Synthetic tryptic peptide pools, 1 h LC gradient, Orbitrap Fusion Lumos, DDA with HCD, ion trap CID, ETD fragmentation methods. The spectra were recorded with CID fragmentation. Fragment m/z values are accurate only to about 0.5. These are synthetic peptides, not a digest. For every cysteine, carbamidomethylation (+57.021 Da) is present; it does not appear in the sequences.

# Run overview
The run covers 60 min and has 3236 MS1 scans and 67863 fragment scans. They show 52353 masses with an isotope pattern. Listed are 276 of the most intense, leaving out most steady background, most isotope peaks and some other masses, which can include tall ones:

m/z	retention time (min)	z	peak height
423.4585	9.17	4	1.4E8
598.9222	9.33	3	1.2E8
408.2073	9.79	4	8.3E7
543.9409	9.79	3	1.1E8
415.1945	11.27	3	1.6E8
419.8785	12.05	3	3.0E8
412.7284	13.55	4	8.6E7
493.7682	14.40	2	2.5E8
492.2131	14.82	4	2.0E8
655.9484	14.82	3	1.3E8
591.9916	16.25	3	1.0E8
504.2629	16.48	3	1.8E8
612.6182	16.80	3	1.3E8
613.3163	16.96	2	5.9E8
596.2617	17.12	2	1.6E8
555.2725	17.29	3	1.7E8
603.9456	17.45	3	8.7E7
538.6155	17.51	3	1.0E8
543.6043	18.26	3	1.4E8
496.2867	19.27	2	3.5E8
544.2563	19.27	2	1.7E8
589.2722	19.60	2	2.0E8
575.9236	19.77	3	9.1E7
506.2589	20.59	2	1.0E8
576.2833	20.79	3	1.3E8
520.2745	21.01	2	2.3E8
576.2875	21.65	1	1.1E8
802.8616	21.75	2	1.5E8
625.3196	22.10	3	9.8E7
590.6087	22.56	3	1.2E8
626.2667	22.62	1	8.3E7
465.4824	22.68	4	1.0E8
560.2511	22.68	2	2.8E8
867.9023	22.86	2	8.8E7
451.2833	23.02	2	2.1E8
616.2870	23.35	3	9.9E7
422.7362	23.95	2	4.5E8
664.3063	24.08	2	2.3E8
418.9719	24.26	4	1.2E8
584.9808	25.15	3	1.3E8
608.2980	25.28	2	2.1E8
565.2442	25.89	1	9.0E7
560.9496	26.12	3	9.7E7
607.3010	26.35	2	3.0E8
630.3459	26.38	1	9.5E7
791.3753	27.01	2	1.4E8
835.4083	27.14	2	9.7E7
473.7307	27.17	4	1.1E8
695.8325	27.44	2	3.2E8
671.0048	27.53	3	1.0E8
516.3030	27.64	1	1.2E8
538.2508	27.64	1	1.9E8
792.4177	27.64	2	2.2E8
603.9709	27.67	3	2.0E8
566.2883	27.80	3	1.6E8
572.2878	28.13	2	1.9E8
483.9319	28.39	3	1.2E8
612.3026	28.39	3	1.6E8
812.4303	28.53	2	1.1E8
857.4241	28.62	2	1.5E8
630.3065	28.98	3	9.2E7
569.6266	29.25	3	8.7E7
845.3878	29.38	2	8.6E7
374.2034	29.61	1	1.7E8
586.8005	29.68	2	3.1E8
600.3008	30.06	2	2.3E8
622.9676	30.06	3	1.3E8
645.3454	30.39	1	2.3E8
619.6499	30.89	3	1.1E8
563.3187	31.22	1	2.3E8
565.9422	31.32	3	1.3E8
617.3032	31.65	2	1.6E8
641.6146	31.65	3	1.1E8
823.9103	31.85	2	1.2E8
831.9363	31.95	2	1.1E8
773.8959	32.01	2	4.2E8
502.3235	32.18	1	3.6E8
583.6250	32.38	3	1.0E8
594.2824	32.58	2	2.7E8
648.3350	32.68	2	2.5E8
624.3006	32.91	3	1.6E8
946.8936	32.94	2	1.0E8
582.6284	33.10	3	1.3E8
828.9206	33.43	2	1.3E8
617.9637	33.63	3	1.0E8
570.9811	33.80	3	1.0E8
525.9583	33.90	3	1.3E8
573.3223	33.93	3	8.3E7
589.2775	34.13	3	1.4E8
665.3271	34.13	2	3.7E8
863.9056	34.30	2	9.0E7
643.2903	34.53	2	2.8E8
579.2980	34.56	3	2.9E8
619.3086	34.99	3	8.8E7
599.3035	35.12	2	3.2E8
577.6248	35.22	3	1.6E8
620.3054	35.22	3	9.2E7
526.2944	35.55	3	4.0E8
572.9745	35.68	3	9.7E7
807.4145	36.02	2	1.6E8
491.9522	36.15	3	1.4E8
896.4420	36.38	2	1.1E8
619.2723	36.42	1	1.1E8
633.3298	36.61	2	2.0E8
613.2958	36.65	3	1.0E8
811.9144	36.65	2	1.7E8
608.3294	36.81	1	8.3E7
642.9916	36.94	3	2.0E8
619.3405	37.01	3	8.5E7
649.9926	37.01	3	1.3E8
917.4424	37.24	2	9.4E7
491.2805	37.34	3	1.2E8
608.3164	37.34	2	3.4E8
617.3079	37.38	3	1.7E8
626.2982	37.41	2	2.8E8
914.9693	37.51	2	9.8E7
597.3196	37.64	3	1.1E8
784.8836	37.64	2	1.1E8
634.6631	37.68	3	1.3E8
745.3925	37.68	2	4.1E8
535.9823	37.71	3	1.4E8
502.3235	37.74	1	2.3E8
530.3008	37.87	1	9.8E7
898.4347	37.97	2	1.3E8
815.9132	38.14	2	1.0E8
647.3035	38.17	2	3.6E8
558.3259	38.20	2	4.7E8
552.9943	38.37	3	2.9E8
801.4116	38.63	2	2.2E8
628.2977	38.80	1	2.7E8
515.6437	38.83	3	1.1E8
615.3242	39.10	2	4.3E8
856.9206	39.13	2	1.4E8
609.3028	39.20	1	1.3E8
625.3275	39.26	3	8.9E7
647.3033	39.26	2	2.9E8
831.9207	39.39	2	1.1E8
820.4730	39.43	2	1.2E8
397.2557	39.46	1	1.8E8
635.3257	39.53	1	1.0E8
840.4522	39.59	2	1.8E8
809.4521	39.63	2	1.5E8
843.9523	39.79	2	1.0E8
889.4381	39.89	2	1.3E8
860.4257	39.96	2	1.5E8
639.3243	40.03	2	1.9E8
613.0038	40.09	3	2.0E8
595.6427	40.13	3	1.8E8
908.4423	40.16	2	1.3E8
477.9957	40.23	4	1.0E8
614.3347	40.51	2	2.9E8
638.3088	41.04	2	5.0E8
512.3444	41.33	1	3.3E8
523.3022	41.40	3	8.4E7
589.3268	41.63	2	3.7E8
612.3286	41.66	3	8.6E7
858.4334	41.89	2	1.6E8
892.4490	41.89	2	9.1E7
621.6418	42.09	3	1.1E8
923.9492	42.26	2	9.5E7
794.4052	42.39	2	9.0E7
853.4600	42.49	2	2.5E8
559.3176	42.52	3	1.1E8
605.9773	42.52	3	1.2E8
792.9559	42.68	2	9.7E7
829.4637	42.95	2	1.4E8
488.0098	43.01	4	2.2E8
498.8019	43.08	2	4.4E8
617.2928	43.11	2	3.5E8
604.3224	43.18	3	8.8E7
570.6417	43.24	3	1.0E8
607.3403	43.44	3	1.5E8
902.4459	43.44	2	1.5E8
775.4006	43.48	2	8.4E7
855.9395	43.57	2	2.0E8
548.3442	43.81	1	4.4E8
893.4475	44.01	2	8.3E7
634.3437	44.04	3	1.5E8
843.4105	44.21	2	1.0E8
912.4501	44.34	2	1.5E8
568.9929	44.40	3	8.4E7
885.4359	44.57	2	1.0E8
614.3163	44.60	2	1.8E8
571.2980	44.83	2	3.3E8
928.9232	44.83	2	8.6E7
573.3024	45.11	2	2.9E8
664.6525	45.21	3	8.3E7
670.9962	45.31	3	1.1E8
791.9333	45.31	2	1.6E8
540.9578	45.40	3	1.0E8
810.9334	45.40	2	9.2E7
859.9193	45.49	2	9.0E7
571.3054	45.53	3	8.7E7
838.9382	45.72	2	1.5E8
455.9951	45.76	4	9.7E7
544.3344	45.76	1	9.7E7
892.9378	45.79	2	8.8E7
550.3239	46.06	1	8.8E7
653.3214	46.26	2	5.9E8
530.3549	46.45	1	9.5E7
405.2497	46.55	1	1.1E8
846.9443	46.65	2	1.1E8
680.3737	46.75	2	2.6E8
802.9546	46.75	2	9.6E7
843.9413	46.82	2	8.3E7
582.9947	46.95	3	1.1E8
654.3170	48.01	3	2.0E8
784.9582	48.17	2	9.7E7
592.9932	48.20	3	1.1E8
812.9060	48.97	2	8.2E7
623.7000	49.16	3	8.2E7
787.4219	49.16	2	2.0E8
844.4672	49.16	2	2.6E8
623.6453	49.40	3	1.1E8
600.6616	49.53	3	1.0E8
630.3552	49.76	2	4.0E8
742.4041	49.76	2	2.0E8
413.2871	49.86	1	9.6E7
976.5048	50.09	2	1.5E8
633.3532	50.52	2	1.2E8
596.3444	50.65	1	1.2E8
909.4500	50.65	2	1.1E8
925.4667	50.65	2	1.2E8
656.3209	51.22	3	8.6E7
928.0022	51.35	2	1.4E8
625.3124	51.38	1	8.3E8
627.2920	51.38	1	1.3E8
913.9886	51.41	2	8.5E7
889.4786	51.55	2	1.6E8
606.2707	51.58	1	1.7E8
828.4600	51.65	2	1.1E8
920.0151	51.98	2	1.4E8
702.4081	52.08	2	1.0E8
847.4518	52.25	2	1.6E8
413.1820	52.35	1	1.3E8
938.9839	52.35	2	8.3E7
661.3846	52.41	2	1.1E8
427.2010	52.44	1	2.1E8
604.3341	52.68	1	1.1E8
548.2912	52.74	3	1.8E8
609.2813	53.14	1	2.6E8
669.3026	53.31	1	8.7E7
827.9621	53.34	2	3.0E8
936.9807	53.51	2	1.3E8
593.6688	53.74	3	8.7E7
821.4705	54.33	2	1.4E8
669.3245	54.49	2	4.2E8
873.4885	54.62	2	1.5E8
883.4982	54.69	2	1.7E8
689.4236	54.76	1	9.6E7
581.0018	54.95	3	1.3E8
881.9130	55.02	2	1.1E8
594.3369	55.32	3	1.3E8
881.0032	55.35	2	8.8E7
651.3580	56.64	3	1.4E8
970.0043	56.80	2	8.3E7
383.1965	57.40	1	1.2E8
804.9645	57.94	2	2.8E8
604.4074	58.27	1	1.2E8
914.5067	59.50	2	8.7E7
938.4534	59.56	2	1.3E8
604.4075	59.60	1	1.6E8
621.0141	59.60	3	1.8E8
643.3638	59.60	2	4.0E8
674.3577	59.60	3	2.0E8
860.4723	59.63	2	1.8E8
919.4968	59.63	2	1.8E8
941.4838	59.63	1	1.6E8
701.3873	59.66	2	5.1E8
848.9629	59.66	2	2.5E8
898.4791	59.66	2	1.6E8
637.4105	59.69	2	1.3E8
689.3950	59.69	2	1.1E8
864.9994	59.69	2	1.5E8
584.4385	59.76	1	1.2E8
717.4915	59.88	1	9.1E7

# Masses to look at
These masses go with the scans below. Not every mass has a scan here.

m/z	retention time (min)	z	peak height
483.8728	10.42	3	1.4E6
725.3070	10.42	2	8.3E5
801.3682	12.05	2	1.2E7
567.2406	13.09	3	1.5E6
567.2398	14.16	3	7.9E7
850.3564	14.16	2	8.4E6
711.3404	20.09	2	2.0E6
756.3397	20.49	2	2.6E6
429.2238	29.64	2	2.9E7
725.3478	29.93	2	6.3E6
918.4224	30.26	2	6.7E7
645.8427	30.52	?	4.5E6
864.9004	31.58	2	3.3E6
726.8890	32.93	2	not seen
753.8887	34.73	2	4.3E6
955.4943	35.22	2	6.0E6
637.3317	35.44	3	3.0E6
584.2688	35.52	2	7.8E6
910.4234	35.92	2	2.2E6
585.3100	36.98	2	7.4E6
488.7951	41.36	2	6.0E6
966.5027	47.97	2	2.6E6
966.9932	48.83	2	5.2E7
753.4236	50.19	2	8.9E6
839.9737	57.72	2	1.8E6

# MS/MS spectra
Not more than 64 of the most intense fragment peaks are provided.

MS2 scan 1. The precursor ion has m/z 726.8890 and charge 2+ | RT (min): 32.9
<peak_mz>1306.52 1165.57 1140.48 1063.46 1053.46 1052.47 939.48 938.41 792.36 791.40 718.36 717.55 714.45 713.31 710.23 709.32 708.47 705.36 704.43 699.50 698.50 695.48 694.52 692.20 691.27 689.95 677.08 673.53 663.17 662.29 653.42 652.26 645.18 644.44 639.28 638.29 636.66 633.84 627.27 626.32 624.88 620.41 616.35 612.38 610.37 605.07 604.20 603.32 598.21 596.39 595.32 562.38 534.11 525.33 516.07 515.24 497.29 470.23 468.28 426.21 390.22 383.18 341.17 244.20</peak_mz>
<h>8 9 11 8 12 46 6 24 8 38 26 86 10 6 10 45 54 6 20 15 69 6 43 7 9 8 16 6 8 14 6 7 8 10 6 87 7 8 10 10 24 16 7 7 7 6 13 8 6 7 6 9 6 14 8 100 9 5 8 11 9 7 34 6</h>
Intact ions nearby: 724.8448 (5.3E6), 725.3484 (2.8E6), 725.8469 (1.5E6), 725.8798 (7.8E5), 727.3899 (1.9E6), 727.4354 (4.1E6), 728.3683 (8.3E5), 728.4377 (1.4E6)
Possible identities:
1. VSTINFSTNVTAAK, probability 99%
What each peak is: 383.18: b4-H2O; 390.22: y4; 470.23: y9++; 497.29: b5-H2O; 515.24: b5; 516.07: b5 isotope; 603.32: y6; 624.88: y12-H2O++; 633.84: y12++; 644.44: b6-H2O; 645.18: b6-NH3; 662.29: b6; 663.17: b6 isotope; 704.43: y7; 705.36: y7 isotope; 717.55: p-H2O++; 791.40: y8; 792.36: y8 isotope; 938.41: y9; 939.48: y9 isotope; 1052.47: y10; 1053.46: y10 isotope; 1063.46: b10; 1165.57: y11; 1306.52: b13

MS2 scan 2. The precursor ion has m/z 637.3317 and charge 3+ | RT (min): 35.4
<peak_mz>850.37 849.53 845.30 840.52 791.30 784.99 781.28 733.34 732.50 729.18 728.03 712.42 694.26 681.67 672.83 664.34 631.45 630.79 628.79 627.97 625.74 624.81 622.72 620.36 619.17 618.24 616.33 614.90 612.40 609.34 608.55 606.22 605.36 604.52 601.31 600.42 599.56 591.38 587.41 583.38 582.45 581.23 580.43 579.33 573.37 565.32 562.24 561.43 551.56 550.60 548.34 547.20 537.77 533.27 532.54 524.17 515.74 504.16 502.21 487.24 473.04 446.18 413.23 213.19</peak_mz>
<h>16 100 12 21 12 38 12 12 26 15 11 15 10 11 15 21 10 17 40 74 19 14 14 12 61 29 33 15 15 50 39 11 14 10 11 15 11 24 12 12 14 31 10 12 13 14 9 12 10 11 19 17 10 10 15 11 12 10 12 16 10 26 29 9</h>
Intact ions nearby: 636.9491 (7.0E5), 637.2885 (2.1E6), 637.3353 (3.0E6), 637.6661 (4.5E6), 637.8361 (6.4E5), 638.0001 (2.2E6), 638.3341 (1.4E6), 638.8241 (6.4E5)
Possible identities:
1. VLELQAHCETLEAQLR, probability 99%
What each peak is: 213.19: b2; 487.24: y4; 565.32: b5-H2O; 591.38: b10++; 616.33: y5; 631.45: p-H2O+++; 664.34: y11++; 712.42: b12++ or y6-NH3; 784.99: y13++; 791.30: b7; 849.53: y14++

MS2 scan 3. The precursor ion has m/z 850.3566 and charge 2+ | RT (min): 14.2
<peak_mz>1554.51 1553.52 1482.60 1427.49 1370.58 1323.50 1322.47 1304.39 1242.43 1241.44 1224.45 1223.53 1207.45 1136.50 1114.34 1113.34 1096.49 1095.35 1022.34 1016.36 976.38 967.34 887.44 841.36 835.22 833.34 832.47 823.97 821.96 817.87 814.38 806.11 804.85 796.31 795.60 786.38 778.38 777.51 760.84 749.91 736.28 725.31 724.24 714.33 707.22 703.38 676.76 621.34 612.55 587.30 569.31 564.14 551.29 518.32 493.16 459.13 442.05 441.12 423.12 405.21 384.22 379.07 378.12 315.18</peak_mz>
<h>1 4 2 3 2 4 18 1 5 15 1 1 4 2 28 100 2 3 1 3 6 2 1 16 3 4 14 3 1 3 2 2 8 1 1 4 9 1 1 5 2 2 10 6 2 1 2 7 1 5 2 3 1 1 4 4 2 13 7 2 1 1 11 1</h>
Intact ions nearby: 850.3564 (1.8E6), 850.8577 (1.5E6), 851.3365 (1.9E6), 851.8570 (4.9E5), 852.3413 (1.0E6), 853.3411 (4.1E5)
Possible identities:
1. GSGAGEKPYECADCAK, probability 99%
What each peak is: 378.12: y3; 379.07: y3 isotope; 441.12: b6-H2O; 442.05: b6-H2O isotope; 459.13: b6; 493.16: y4; 564.14: y5; 587.30: b7; 621.34: y10++; 714.33: y12++; 724.24: y6; 725.31: y6 isotope; 749.91: y13++; 778.38: y14++; 835.22: y7-H2O; 841.36: p-H2O++; 976.38: b10; 1016.36: y8; 1095.35: y9-H2O; 1096.49: y9-H2O isotope; 1113.34: y9; 1114.34: y9 isotope; 1136.50: b11; 1207.45: b12; 1241.44: y10; 1242.43: y10 isotope; 1322.47: b13; 1323.50: b13 isotope; 1427.49: y12; 1553.52: b15; 1554.51: b15 isotope

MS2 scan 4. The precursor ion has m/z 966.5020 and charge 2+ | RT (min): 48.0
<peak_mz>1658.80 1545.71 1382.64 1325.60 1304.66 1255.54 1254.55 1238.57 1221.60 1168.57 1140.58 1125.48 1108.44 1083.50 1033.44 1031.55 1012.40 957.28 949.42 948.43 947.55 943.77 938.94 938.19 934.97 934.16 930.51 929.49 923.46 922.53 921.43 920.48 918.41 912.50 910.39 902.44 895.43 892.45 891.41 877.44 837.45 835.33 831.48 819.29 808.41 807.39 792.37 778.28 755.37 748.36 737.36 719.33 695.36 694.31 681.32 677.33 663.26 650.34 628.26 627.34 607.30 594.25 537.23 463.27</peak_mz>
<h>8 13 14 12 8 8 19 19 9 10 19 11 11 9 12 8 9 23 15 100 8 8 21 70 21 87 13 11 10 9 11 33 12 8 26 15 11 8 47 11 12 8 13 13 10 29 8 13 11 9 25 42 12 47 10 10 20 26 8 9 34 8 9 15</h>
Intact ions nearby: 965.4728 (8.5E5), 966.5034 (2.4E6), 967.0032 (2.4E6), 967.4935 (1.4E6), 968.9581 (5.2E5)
Possible identities:
1. ICLYQNGYILSPLSYK, probability 99%
What each peak is: 607.30: y5; 650.34: a5; 677.33: y6-NH3; 694.31: y6; 695.36: y6 isotope; 792.37: b6; 807.39: y7; 808.41: y7 isotope; 902.44: y8-H2O; 920.48: y8; 921.43: y8 isotope; 1012.40: b8; 1083.50: y9; 1108.44: b9-NH3; 1125.48: b9; 1140.58: y10; 1221.60: b10-NH3; 1238.57: b10; 1254.55: y11; 1255.54: y11 isotope; 1325.60: b11; 1382.64: y12; 1545.71: y13; 1658.80: y14

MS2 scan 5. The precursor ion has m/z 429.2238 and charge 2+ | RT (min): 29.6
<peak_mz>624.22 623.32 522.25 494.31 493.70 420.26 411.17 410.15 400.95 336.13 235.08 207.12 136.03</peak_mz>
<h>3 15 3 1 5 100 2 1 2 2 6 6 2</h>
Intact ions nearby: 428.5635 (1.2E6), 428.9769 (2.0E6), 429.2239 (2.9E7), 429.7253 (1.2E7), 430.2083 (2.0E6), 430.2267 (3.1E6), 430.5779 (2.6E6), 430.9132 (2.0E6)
Possible identities:
1. AYTFKVE, probability 70%
2. SFTLDFK, probability 10%
What each peak is, taking the likeliest candidate: 136.03: Y immonium; 207.12: a2; 235.08: b2; 336.13: b3; 420.26: p-H2O++; 522.25: y4; 623.32: y5; 624.22: y5 isotope

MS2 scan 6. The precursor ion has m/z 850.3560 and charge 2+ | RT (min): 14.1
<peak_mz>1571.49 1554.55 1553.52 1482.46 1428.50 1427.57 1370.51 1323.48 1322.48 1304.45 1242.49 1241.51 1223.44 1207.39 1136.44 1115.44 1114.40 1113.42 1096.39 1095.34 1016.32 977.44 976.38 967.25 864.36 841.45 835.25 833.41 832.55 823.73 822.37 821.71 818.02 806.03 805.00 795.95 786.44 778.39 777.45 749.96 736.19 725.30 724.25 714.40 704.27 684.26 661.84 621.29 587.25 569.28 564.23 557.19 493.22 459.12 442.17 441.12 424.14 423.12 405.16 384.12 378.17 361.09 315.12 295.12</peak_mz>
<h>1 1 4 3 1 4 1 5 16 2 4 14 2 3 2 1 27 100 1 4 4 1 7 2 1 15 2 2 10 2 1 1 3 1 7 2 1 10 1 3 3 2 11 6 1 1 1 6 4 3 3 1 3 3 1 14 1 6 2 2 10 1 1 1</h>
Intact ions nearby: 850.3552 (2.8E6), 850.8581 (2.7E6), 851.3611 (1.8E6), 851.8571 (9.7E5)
Same precursor as scan 3 and at about the same time. Shared peaks include scan 3's y8, y9, y10, y10++, y12, y12++, y13++ and y14++.
Possible identities:
1. GSGAGEKPYECADCAK, probability 99%
What each peak is: 378.17: y3; 441.12: b6-H2O; 442.17: b6-H2O isotope; 459.12: b6; 493.22: y4; 564.23: y5; 569.28: b7-H2O; 587.25: b7; 621.29: y10++; 684.26: b8; 714.40: y12++; 724.25: y6; 725.30: y6 isotope; 749.96: y13++; 778.39: y14++; 835.25: y7-H2O; 841.45: p-H2O++; 976.38: b10; 977.44: b10 isotope; 1016.32: y8; 1095.34: y9-H2O; 1113.42: y9; 1114.40: y9 isotope; 1136.44: b11; 1207.39: b12; 1241.51: y10; 1242.49: y10 isotope; 1322.48: b13; 1323.48: b13 isotope; 1427.57: y12; 1428.50: y12 isotope; 1482.46: b14; 1553.52: b15; 1554.55: b15 isotope

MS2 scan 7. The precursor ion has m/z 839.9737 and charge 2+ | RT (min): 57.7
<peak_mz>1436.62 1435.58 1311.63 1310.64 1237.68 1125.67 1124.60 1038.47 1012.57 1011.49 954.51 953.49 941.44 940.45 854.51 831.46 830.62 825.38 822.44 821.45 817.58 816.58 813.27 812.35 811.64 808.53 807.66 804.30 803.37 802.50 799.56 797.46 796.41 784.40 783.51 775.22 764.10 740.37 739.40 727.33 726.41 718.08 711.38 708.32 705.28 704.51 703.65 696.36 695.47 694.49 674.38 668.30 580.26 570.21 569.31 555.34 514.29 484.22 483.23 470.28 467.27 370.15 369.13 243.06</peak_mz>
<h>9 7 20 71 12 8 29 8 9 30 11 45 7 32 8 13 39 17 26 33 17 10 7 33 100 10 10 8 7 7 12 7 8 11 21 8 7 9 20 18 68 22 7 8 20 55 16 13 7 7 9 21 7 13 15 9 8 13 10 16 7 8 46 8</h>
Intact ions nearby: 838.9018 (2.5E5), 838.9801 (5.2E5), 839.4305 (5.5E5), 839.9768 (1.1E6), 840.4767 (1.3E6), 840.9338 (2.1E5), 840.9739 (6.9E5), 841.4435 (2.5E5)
Possible identities:
1. APCLLLADVPFLPPR, probability 99%
What each peak is: 369.13: y3; 370.15: y3 isotope; 555.34: b5; 668.30: b6; 708.32: y6-H2O; 711.38: a7; 726.41: y6; 727.33: y6 isotope; 739.40: b7; 740.37: b7 isotope; 804.30: y14++; 825.38: y7; 830.62: p-H2O++; 854.51: b8; 940.45: y8; 941.44: y8 isotope; 953.49: b9; 954.51: b9 isotope; 1011.49: y9; 1012.57: y9 isotope; 1124.60: y10; 1125.67: y10 isotope; 1237.68: y11; 1310.64: b12; 1311.63: b12 isotope

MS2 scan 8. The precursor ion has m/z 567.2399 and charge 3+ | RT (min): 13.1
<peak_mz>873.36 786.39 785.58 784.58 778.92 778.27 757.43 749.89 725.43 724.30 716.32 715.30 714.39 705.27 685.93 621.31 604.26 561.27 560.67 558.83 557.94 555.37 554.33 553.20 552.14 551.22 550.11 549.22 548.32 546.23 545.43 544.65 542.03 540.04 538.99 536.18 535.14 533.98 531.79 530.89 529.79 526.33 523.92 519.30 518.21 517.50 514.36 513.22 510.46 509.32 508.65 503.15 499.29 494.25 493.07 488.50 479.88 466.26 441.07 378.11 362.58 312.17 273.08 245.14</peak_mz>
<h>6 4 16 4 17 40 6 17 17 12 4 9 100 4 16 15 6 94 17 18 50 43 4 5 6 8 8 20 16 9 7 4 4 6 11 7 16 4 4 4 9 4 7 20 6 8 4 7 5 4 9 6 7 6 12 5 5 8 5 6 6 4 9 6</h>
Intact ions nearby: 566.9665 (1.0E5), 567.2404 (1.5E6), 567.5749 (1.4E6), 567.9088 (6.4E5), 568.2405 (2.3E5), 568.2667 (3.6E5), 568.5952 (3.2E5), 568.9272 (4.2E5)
The same neutral mass as scan 6, at another charge. The peaks in common include that scan's y3, y4, y6, y10++, y12++, y13++ and y14++.
Possible identities:
1. GSGAGEKPYECADCAK, probability 99%
What each peak is: 273.08: b4; 378.11: y3; 493.07: y4; 508.65: y8++; 519.30: y14+++; 546.23: y5-H2O; 548.32: y15+++ or y9-H2O++; 561.27: p-H2O+++; 604.26: b12++; 621.31: y10++; 685.93: y11++; 714.39: y12++; 724.30: y6; 749.89: y13++; 778.27: y14++

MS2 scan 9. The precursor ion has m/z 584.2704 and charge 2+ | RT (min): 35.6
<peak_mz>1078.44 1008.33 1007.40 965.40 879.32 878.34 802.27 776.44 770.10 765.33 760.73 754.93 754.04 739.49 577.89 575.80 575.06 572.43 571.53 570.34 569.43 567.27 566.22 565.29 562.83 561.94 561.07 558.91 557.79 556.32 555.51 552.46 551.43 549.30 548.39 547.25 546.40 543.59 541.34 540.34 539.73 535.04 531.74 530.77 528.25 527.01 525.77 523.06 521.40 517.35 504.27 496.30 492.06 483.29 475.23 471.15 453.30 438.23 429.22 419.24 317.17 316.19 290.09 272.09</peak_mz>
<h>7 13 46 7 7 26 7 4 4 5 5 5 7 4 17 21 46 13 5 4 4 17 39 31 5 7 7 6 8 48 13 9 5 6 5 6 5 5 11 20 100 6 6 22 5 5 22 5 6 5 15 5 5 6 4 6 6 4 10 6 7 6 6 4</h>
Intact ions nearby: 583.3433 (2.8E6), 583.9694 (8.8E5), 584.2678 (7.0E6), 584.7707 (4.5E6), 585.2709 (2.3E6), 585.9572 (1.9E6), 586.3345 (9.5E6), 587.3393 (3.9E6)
Possible identities:
1. SDYYHVLEAA, probability 99%
What each peak is: 272.09: y3-H2O; 290.09: y3; 504.27: b8++; 539.73: b9++; 575.06: p-H2O++; 765.33: b6; 802.27: y7; 878.34: b7; 879.32: b7 isotope; 965.40: y8; 1007.40: b8; 1008.33: b8 isotope; 1078.44: b9

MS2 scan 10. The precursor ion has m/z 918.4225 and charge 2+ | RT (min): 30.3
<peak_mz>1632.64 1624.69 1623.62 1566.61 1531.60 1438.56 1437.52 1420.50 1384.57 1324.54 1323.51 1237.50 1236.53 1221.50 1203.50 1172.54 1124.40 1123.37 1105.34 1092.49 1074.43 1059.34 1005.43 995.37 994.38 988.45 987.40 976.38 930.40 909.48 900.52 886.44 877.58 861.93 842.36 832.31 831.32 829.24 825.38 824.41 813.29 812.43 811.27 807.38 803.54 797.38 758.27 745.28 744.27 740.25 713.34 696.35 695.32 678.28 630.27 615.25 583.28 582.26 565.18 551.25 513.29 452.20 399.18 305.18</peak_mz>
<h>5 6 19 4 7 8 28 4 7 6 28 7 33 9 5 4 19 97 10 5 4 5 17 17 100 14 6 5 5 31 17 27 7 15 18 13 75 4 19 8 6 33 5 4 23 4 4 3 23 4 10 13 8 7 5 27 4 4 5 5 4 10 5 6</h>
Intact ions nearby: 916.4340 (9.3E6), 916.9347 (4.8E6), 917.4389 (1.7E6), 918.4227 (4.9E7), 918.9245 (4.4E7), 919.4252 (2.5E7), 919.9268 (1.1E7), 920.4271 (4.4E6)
Possible identities:
1. IVGENSLEYSEYM(ox)TGK, probability 99%
What each peak is: 305.18: y3; 399.18: b4; 452.20: y4; 513.29: b5; 582.26: b6-H2O; 583.28: b6-NH3; 615.25: y5; 695.32: b7-H2O; 696.35: b7-NH3; 713.34: b7; 744.27: y6; 745.28: y6 isotope; 803.54: y14-H2O++; 812.43: y14++; 824.41: b8-H2O; 825.38: b8-NH3; 831.32: y7; 832.31: y7 isotope; 842.36: b8; 861.93: y15++; 909.48: p-H2O++; 976.38: y8-H2O; 987.40: b9-H2O; 988.45: b9-NH3; 994.38: y8; 995.37: y8 isotope; 1005.43: b9; 1074.43: b10-H2O; 1092.49: b10; 1105.34: y9-H2O; 1123.37: y9; 1124.40: y9 isotope; 1203.50: b11-H2O; 1221.50: b11; 1236.53: y10; 1237.50: y10 isotope; 1323.51: y11; 1324.54: y11 isotope; 1384.57: b12; 1420.50: y12-NH3; 1437.52: y12; 1438.56: y12 isotope; 1531.60: b13; 1566.61: y13; 1623.62: y14; 1624.69: y14 isotope; 1632.64: b14

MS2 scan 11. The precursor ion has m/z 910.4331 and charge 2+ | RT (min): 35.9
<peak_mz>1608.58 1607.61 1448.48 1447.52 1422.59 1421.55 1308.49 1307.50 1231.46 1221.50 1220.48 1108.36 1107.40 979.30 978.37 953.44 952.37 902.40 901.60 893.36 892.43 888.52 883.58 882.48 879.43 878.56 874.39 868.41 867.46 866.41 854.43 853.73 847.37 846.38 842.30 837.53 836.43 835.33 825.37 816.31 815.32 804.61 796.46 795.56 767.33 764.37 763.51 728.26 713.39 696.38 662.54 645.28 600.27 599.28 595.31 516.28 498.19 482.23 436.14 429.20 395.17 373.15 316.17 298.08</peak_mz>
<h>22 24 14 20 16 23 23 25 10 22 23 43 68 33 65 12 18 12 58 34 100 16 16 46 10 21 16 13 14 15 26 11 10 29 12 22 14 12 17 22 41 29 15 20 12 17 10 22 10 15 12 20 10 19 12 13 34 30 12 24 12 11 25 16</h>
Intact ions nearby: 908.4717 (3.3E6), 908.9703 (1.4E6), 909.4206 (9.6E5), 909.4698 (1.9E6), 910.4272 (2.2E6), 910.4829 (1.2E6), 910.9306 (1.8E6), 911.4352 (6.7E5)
Relative to scan 10, this peptide measures about 15.98 Da lighter. The peaks in common include scan 10's b7 and b8. Shifted by that mass: that scan's y4 to 436.14, y5 to 599.28, y6 to 728.26, y7 to 815.32, y8 to 978.37.
Possible identities:
1. IVGENSLEYSEYMTGK, probability 90%
What each peak is: 436.14: y4; 599.28: y5; 600.27: b6; 696.38: b7-NH3; 713.39: b7; 728.26: y6; 815.32: y7; 816.31: y7 isotope; 825.37: b8-NH3; 842.30: b8; 853.73: y15++; 901.60: p-H2O++; 978.37: y8; 979.30: y8 isotope; 1107.40: y9; 1108.36: y9 isotope; 1220.48: y10; 1307.50: y11; 1308.49: y11 isotope; 1421.55: y12; 1422.59: y12 isotope; 1607.61: y14; 1608.58: y14 isotope

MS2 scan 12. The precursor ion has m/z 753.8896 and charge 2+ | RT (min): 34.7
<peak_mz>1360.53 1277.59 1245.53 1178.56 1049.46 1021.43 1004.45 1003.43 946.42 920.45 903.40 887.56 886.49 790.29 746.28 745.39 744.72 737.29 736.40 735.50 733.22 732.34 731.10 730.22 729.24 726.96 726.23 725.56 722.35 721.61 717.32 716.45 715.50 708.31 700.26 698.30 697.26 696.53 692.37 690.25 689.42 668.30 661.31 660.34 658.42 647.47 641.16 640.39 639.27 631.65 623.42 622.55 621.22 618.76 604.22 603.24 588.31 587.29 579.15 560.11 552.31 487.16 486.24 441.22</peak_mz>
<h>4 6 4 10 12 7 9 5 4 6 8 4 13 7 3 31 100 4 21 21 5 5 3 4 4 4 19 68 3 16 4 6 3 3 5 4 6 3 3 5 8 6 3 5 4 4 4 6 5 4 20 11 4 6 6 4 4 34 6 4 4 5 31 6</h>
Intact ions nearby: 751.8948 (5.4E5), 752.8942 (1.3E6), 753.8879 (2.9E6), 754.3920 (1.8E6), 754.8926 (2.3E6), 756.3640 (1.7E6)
Possible identities:
1. QTVEYEGITPELK, probability 99%
What each peak is: 441.22: b4-NH3; 486.24: y4; 487.16: y4 isotope; 587.29: y5; 588.31: y5 isotope; 603.24: b5-H2O; 604.22: b5-NH3; 621.22: b5; 639.27: y11++; 732.34: b6-H2O; 733.22: b6-NH3; 744.72: p-H2O++; 790.29: b7-NH3; 886.49: y8; 887.56: y8 isotope; 903.40: b8-NH3; 920.45: b8; 1003.43: b9-H2O; 1004.45: b9-NH3; 1021.43: b9; 1049.46: y9; 1178.56: y10; 1277.59: y11; 1360.53: b12

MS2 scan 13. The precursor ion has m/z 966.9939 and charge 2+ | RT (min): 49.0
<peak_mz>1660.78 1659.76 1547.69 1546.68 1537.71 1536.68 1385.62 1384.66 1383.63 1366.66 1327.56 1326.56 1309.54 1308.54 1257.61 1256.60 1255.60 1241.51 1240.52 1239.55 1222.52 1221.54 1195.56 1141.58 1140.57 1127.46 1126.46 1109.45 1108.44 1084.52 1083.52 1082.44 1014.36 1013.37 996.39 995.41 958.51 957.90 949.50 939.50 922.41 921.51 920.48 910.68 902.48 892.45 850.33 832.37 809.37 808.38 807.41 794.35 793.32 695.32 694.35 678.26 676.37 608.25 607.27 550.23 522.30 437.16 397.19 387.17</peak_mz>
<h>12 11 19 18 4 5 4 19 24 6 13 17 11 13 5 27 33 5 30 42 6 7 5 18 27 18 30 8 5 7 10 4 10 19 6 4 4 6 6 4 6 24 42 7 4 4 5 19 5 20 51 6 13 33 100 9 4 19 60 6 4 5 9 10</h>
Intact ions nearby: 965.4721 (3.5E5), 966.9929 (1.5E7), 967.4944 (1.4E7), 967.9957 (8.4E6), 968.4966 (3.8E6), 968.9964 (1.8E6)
Relative to scan 4, the neutral mass is about 0.98 Da heavier. Recurring here: scan 4's y5, y6, y7, y8, y9 and y10.
Possible identities:
1. ICLYQN(deam)GYILSPLSYK, probability 99%
What each peak is: 387.17: b3; 397.19: y3; 522.30: a4; 550.23: b4; 607.27: y5; 608.25: y5 isotope; 676.37: y6-H2O; 678.26: b5; 694.35: y6; 695.32: y6 isotope; 793.32: b6; 794.35: b6 isotope; 807.41: y7; 808.38: y7 isotope; 832.37: b7-H2O; 850.33: b7; 902.48: y8-H2O; 920.48: y8; 921.51: y8 isotope; 957.90: p-H2O++; 995.41: b8-H2O; 996.39: b8-NH3; 1013.37: b8; 1014.36: b8 isotope; 1083.52: y9; 1084.52: y9 isotope; 1108.44: b9-H2O; 1109.45: b9-NH3; 1126.46: b9; 1127.46: b9 isotope; 1140.57: y10; 1141.58: y10 isotope; 1221.54: b10-H2O; 1239.55: b10; 1240.52: b10 isotope; 1255.60: y11; 1256.60: y11 isotope; 1308.54: b11-H2O; 1326.56: b11; 1327.56: b11 isotope; 1366.66: y12-NH3; 1383.63: y12; 1384.66: y12 isotope; 1536.68: b13; 1537.71: b13 isotope; 1546.68: y13; 1547.69: y13 isotope; 1659.76: y14; 1660.78: y14 isotope

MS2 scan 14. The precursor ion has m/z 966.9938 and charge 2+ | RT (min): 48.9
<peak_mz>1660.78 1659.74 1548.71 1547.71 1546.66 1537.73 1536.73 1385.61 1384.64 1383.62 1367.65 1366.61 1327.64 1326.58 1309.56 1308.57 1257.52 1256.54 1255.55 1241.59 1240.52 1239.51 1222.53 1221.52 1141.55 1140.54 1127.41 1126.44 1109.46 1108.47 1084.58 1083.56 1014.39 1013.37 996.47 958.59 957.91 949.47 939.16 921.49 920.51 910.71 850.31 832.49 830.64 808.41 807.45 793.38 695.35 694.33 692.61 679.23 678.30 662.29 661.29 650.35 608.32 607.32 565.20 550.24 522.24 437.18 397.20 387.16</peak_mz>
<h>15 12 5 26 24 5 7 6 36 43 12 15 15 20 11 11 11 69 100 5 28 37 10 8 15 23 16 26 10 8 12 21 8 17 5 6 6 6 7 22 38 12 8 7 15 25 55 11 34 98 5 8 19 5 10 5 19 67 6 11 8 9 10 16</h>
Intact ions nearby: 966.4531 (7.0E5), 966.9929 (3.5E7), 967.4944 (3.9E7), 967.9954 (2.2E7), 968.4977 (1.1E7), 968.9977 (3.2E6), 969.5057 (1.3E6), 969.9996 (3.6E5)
The same precursor as scan 13 and at about the same time. Recurring here: that scan's y7, y8, y9, y10, y11, y12, y13 and y14.
Possible identities:
1. ICLYQN(deam)GYILSPLSYK, probability 98%
What each peak is: 387.16: b3; 397.20: y3; 522.24: a4; 550.24: b4; 607.32: y5; 608.32: y5 isotope; 650.35: a5; 661.29: b5-NH3; 662.29: b5-NH3 isotope; 678.30: b5; 679.23: b5 isotope; 692.61: y12++; 694.33: y6; 695.35: y6 isotope; 793.38: b6; 807.45: y7; 808.41: y7 isotope; 830.64: y14++; 832.49: b7-H2O; 850.31: b7; 910.71: y15++; 920.51: y8; 921.49: y8 isotope; 957.91: p-H2O++; 996.47: b8-NH3; 1013.37: b8; 1014.39: b8 isotope; 1083.56: y9; 1084.58: y9 isotope; 1108.47: b9-H2O; 1109.46: b9-NH3; 1126.44: b9; 1127.41: b9 isotope; 1140.54: y10; 1141.55: y10 isotope; 1221.52: b10-H2O; 1222.53: b10-NH3; 1239.51: b10; 1240.52: b10 isotope; 1255.55: y11; 1256.54: y11 isotope; 1308.57: b11-H2O; 1309.56: b11-NH3; 1326.58: b11; 1327.64: b11 isotope; 1366.61: y12-NH3; 1367.65: y12-NH3 isotope; 1383.62: y12; 1384.64: y12 isotope; 1536.73: b13; 1537.73: b13 isotope; 1546.66: y13; 1547.71: y13 isotope; 1659.74: y14; 1660.78: y14 isotope

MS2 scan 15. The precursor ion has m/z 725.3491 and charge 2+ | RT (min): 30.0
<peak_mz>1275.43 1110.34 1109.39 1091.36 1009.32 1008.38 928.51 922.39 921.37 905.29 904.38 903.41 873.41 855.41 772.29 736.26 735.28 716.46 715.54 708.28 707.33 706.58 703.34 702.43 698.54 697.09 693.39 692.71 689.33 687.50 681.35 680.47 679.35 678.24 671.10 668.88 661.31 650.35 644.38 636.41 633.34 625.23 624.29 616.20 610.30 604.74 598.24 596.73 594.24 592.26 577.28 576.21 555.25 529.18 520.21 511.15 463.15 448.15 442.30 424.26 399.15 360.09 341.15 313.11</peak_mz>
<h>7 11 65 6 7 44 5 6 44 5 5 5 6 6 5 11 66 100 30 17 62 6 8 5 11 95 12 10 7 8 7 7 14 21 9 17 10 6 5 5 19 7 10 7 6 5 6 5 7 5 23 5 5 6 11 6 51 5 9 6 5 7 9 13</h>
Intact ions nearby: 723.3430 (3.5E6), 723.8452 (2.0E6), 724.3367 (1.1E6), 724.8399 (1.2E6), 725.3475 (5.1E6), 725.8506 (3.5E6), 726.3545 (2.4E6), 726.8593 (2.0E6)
Possible identities:
1. LAGVTSWGTGCGQR, probability 99%
What each peak is: 313.11: a4; 341.15: b4; 360.09: y3; 424.26: b5-H2O; 442.30: b5; 520.21: y4; 529.18: b6; 555.25: y10++; 577.28: y5; 604.74: y11++; 624.29: y12-H2O++; 633.34: y12++; 661.31: y6-NH3; 668.88: y13++; 678.24: y6; 716.46: p-H2O++; 735.28: y7; 736.26: y7 isotope; 772.29: b8; 855.41: b9-H2O; 873.41: b9; 903.41: y8-H2O; 904.38: y8-NH3; 921.37: y8; 922.39: y8 isotope; 1008.38: y9; 1009.32: y9 isotope; 1091.36: y10-H2O; 1109.39: y10; 1110.34: y10 isotope; 1275.43: b13

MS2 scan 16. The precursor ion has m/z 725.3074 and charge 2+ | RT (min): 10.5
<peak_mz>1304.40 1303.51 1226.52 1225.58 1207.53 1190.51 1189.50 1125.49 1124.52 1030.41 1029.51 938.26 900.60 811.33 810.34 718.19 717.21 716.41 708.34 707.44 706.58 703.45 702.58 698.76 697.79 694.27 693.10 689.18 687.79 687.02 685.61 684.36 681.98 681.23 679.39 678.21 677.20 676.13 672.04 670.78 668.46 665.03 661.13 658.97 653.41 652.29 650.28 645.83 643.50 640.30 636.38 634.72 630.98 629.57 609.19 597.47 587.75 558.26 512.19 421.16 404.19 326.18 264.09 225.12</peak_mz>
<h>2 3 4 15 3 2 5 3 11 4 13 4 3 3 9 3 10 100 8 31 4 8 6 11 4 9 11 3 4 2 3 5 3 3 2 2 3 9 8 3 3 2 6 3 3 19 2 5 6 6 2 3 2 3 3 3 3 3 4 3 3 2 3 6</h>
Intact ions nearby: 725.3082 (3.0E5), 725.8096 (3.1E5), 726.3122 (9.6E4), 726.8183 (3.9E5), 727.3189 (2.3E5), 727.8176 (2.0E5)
Possible identities:
1. SHTGEKPYECNQ, probability 99%
What each peak is: 225.12: b2; 326.18: b3; 404.19: y3-NH3; 421.16: y3; 512.19: b5; 640.30: b6; 652.29: b11++; 716.41: p-H2O++; 810.34: y6; 811.33: y6 isotope; 900.60: b8; 1029.51: b9; 1030.41: b9 isotope; 1124.52: y9; 1125.49: y9 isotope; 1189.50: b10; 1190.51: b10 isotope; 1207.53: y10-H2O; 1225.58: y10; 1226.52: y10 isotope; 1303.51: b11; 1304.40: b11 isotope

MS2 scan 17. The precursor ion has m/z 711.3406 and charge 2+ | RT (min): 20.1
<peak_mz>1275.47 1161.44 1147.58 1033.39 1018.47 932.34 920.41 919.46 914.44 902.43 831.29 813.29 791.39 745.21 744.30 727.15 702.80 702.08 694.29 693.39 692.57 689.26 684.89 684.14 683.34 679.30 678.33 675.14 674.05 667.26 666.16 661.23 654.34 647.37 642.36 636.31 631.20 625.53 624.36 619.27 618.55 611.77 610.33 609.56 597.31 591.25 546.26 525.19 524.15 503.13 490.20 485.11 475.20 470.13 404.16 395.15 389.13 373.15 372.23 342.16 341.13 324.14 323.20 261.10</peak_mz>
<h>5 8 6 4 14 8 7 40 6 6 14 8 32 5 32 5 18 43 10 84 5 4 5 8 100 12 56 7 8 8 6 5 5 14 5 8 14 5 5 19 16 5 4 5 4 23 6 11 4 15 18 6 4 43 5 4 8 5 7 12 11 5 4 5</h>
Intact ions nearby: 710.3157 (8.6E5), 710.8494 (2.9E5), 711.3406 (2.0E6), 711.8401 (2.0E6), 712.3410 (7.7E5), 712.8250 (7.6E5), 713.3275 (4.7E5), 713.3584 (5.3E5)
Possible identities:
1. EVNCQLSTTQNK, probability 55%
2. EVNQCLSTTQNK, probability 20%
What each peak is, taking the likeliest candidate: 261.10: y2; 372.23: y3-NH3; 389.13: y3; 475.20: a4; 485.11: b4-H2O; 490.20: y4; 503.13: b4; 591.25: y5; 597.31: y10++; 631.20: b5; 661.23: y6-NH3; 678.33: y6; 679.30: y6 isotope; 702.08: p-H2O++; 744.30: b6; 745.21: b6 isotope; 791.39: y7; 813.29: b7-H2O; 831.29: b7; 902.43: y8-NH3; 914.44: b8-H2O; 919.46: y8; 920.41: y8 isotope; 932.34: b8; 1033.39: b9; 1161.44: b10; 1275.47: b11

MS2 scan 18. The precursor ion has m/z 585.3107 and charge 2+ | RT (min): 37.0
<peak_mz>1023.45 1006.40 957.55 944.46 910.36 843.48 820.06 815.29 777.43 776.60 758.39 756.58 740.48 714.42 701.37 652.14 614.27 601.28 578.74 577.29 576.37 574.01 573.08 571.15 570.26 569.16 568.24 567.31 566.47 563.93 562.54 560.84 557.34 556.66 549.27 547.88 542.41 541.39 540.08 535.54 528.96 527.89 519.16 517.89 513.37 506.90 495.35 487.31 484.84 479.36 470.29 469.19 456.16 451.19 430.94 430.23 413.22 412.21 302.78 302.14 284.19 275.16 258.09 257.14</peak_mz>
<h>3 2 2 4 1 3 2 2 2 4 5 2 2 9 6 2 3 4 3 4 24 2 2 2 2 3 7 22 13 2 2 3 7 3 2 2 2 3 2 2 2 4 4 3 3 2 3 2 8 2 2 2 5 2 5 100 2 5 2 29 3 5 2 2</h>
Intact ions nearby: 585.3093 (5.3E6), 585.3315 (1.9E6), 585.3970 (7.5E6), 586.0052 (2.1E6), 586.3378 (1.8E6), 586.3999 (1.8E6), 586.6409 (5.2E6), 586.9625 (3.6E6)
Possible identities:
1. DPNELNNLIK, probability 90%
What each peak is: 456.16: b4; 479.36: y8++; 527.89: y9++; 576.37: p-H2O++; 601.28: y5; 714.42: y6; 843.48: y7; 1023.45: b9

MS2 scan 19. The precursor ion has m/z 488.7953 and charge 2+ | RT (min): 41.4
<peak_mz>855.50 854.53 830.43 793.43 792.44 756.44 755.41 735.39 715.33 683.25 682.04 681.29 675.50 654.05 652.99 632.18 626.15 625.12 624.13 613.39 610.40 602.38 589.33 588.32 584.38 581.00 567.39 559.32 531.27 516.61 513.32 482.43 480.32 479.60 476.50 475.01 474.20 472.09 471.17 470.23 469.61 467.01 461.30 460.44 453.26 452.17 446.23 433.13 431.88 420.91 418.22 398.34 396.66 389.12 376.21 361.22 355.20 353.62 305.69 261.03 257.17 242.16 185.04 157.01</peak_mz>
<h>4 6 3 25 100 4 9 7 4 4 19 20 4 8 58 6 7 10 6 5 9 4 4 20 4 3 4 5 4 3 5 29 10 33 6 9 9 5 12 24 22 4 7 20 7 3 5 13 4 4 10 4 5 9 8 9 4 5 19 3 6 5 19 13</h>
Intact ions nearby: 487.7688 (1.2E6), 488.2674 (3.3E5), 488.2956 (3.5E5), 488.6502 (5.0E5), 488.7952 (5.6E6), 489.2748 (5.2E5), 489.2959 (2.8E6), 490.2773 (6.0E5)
Possible identities:
1. AIGFGISLAK, probability 99%
What each peak is: 157.01: a2; 185.04: b2; 242.16: b3; 361.22: a4; 389.12: b4; 396.66: y8++; 418.22: y4; 446.23: b5; 453.26: y9++; 479.60: p-H2O++; 513.32: y5-H2O; 559.32: b6; 588.32: y6; 589.33: y6 isotope; 735.39: y7; 792.44: y8; 793.43: y8 isotope; 830.43: b9

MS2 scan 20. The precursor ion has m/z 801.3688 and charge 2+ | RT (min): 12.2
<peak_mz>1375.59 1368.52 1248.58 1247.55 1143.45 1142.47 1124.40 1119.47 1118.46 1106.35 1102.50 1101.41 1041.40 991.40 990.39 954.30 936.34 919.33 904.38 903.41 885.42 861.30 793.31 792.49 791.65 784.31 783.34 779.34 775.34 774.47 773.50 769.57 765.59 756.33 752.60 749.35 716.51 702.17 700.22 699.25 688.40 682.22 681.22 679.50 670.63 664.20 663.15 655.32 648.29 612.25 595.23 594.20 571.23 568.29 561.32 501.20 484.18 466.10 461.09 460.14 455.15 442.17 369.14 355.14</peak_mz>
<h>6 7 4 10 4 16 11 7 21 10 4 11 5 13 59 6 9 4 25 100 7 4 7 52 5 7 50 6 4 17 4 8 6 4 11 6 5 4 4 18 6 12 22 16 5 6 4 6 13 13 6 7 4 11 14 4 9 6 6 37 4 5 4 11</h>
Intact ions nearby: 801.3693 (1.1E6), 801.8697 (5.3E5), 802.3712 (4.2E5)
Possible identities:
1. PEQEQSPGTSTPESK, probability 99%
What each peak is: 355.14: b3; 442.17: y4-H2O; 460.14: y4; 461.09: y4 isotope; 466.10: b4-H2O; 484.18: b4; 561.32: y5; 594.20: b5-H2O; 612.25: b5; 648.29: y6; 679.50: y13-H2O++; 681.22: b6-H2O; 688.40: y13++; 699.25: b6; 700.22: b6 isotope; 749.35: y7; 779.34: b7-NH3; 792.49: p-H2O++; 885.42: y9-H2O; 903.41: y9; 904.38: y9 isotope; 936.34: b9-H2O; 954.30: b9; 990.39: y10; 991.40: y10 isotope; 1041.40: b10; 1101.41: y11-NH3; 1102.50: y11-NH3 isotope; 1118.46: y11; 1119.47: y11 isotope; 1124.40: b11-H2O; 1142.47: b11; 1143.45: b11 isotope; 1247.55: y12; 1248.58: y12 isotope; 1368.52: b13; 1375.59: y13

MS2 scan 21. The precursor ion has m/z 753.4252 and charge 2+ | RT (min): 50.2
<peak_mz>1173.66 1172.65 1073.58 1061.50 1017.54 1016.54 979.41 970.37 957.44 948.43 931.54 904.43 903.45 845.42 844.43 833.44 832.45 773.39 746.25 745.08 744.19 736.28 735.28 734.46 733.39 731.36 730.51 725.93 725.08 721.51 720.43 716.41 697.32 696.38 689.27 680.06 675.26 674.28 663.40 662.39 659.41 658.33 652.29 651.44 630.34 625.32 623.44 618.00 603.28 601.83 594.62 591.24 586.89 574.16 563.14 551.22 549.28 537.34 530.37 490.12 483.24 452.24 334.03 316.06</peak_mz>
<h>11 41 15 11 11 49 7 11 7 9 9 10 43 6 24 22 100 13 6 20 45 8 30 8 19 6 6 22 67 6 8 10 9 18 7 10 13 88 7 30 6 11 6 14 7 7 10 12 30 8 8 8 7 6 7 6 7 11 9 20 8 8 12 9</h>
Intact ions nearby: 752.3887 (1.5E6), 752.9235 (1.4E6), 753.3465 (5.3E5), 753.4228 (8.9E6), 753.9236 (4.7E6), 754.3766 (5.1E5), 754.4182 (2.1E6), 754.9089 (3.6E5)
Possible identities:
1. IAHNIIAVALGVEGE, probability 90%
What each peak is: 316.06: y3-H2O; 334.03: y3; 452.24: b9++; 490.12: y5; 537.34: b11++; 549.28: b5; 586.89: b12++; 603.28: y6; 651.44: b13++; 662.39: b6; 663.40: b6 isotope; 674.28: y7; 675.26: y7 isotope; 680.06: b14++; 716.41: b7-NH3; 733.39: b7; 734.46: b7 isotope; 744.19: p-H2O++; 773.39: y8; 832.45: b8; 833.44: b8 isotope; 844.43: y9; 845.42: y9 isotope; 903.45: b9; 904.43: b9 isotope; 957.44: y10; 1016.54: b10; 1017.54: b10 isotope; 1073.58: b11; 1172.65: b12; 1173.66: b12 isotope

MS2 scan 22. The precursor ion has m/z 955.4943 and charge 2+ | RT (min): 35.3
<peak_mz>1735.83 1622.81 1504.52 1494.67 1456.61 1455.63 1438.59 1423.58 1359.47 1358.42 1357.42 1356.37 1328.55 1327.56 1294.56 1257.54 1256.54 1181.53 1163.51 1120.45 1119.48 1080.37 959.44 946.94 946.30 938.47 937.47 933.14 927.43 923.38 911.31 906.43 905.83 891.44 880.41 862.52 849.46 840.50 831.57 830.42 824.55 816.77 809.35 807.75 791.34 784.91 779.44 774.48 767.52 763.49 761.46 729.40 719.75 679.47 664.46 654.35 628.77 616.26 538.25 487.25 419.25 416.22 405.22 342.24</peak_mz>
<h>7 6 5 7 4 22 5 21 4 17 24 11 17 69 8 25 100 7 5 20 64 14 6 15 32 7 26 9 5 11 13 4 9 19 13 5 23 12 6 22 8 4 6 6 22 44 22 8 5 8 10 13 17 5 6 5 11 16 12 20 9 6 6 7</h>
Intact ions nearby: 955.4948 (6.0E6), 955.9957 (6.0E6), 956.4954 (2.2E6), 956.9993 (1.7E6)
The same neutral mass as scan 2, in a different charge state and at about the same time. Recurring here: scan 2's b7, y4, y5, y11++, y13++ and y14++.
Possible identities:
1. VLELQAHCETLEAQLR, probability 99%
What each peak is: 342.24: b3; 416.22: y3; 487.25: y4; 616.26: y5; 628.77: y10++; 654.35: b6; 664.46: y11++; 729.40: y6; 763.49: a7; 774.48: b7-NH3; 784.91: y13++; 791.34: b7; 830.42: y7; 831.57: y7 isotope; 840.50: y14-H2O++; 849.46: y14++; 905.83: y15++; 923.38: a8; 946.30: p-H2O++; 959.44: y8; 1080.37: b9; 1119.48: y9; 1120.45: y9 isotope; 1163.51: b10-H2O; 1181.53: b10; 1256.54: y10; 1257.54: y10 isotope; 1294.56: b11; 1327.56: y11; 1328.55: y11 isotope; 1423.58: b12; 1438.59: y12-NH3; 1455.63: y12; 1456.61: y12 isotope; 1494.67: b13; 1622.81: b14; 1735.83: b15

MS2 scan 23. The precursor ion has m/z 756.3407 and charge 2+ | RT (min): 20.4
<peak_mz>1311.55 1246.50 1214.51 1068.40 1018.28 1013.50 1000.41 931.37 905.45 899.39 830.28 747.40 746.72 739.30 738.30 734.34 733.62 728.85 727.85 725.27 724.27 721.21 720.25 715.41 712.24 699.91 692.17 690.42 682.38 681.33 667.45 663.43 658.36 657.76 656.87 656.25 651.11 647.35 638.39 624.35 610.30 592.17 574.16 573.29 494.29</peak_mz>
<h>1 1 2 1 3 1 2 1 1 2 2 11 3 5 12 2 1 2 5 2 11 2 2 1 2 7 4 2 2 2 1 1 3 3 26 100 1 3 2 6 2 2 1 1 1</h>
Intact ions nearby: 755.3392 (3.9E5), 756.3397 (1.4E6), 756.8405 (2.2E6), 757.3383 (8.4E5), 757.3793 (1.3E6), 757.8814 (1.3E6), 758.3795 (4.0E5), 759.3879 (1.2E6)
Possible identities:
1. ISPPVSTSM(ox)KDSSC, probability 99%
What each peak is: 647.35: y12-H2O++; 656.25: y12++; 699.91: y13++; 747.40: p-H2O++; 1018.28: y9

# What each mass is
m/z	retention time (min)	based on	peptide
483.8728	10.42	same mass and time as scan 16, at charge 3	SHTGEKPYECNQ
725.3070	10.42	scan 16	SHTGEKPYECNQ
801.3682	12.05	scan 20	PEQEQSPGTSTPESK
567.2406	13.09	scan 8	GSGAGEKPYECADCAK
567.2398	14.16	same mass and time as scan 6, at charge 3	GSGAGEKPYECADCAK
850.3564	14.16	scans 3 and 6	GSGAGEKPYECADCAK
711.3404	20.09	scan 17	EVNCQLSTTQNK (uncertain)
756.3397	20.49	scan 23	ISPPVSTSM(ox)KDSSC
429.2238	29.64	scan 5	AYTFKVE (uncertain)
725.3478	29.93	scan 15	LAGVTSWGTGCGQR
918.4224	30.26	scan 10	IVGENSLEYSEYM(ox)TGK
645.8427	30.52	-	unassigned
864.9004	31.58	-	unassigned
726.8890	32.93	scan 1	VSTINFSTNVTAAK
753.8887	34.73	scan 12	QTVEYEGITPELK
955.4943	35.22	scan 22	VLELQAHCETLEAQLR
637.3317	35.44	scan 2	VLELQAHCETLEAQLR
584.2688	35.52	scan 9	SDYYHVLEAA
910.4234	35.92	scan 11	IVGENSLEYSEYMTGK
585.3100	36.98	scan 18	DPNELNNLIK
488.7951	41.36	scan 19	AIGFGISLAK
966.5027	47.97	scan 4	ICLYQNGYILSPLSYK
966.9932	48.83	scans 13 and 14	ICLYQN(deam)GYILSPLSYK
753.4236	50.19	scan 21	IAHNIIAVALGVEGE
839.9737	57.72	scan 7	APCLLLADVPFLPPR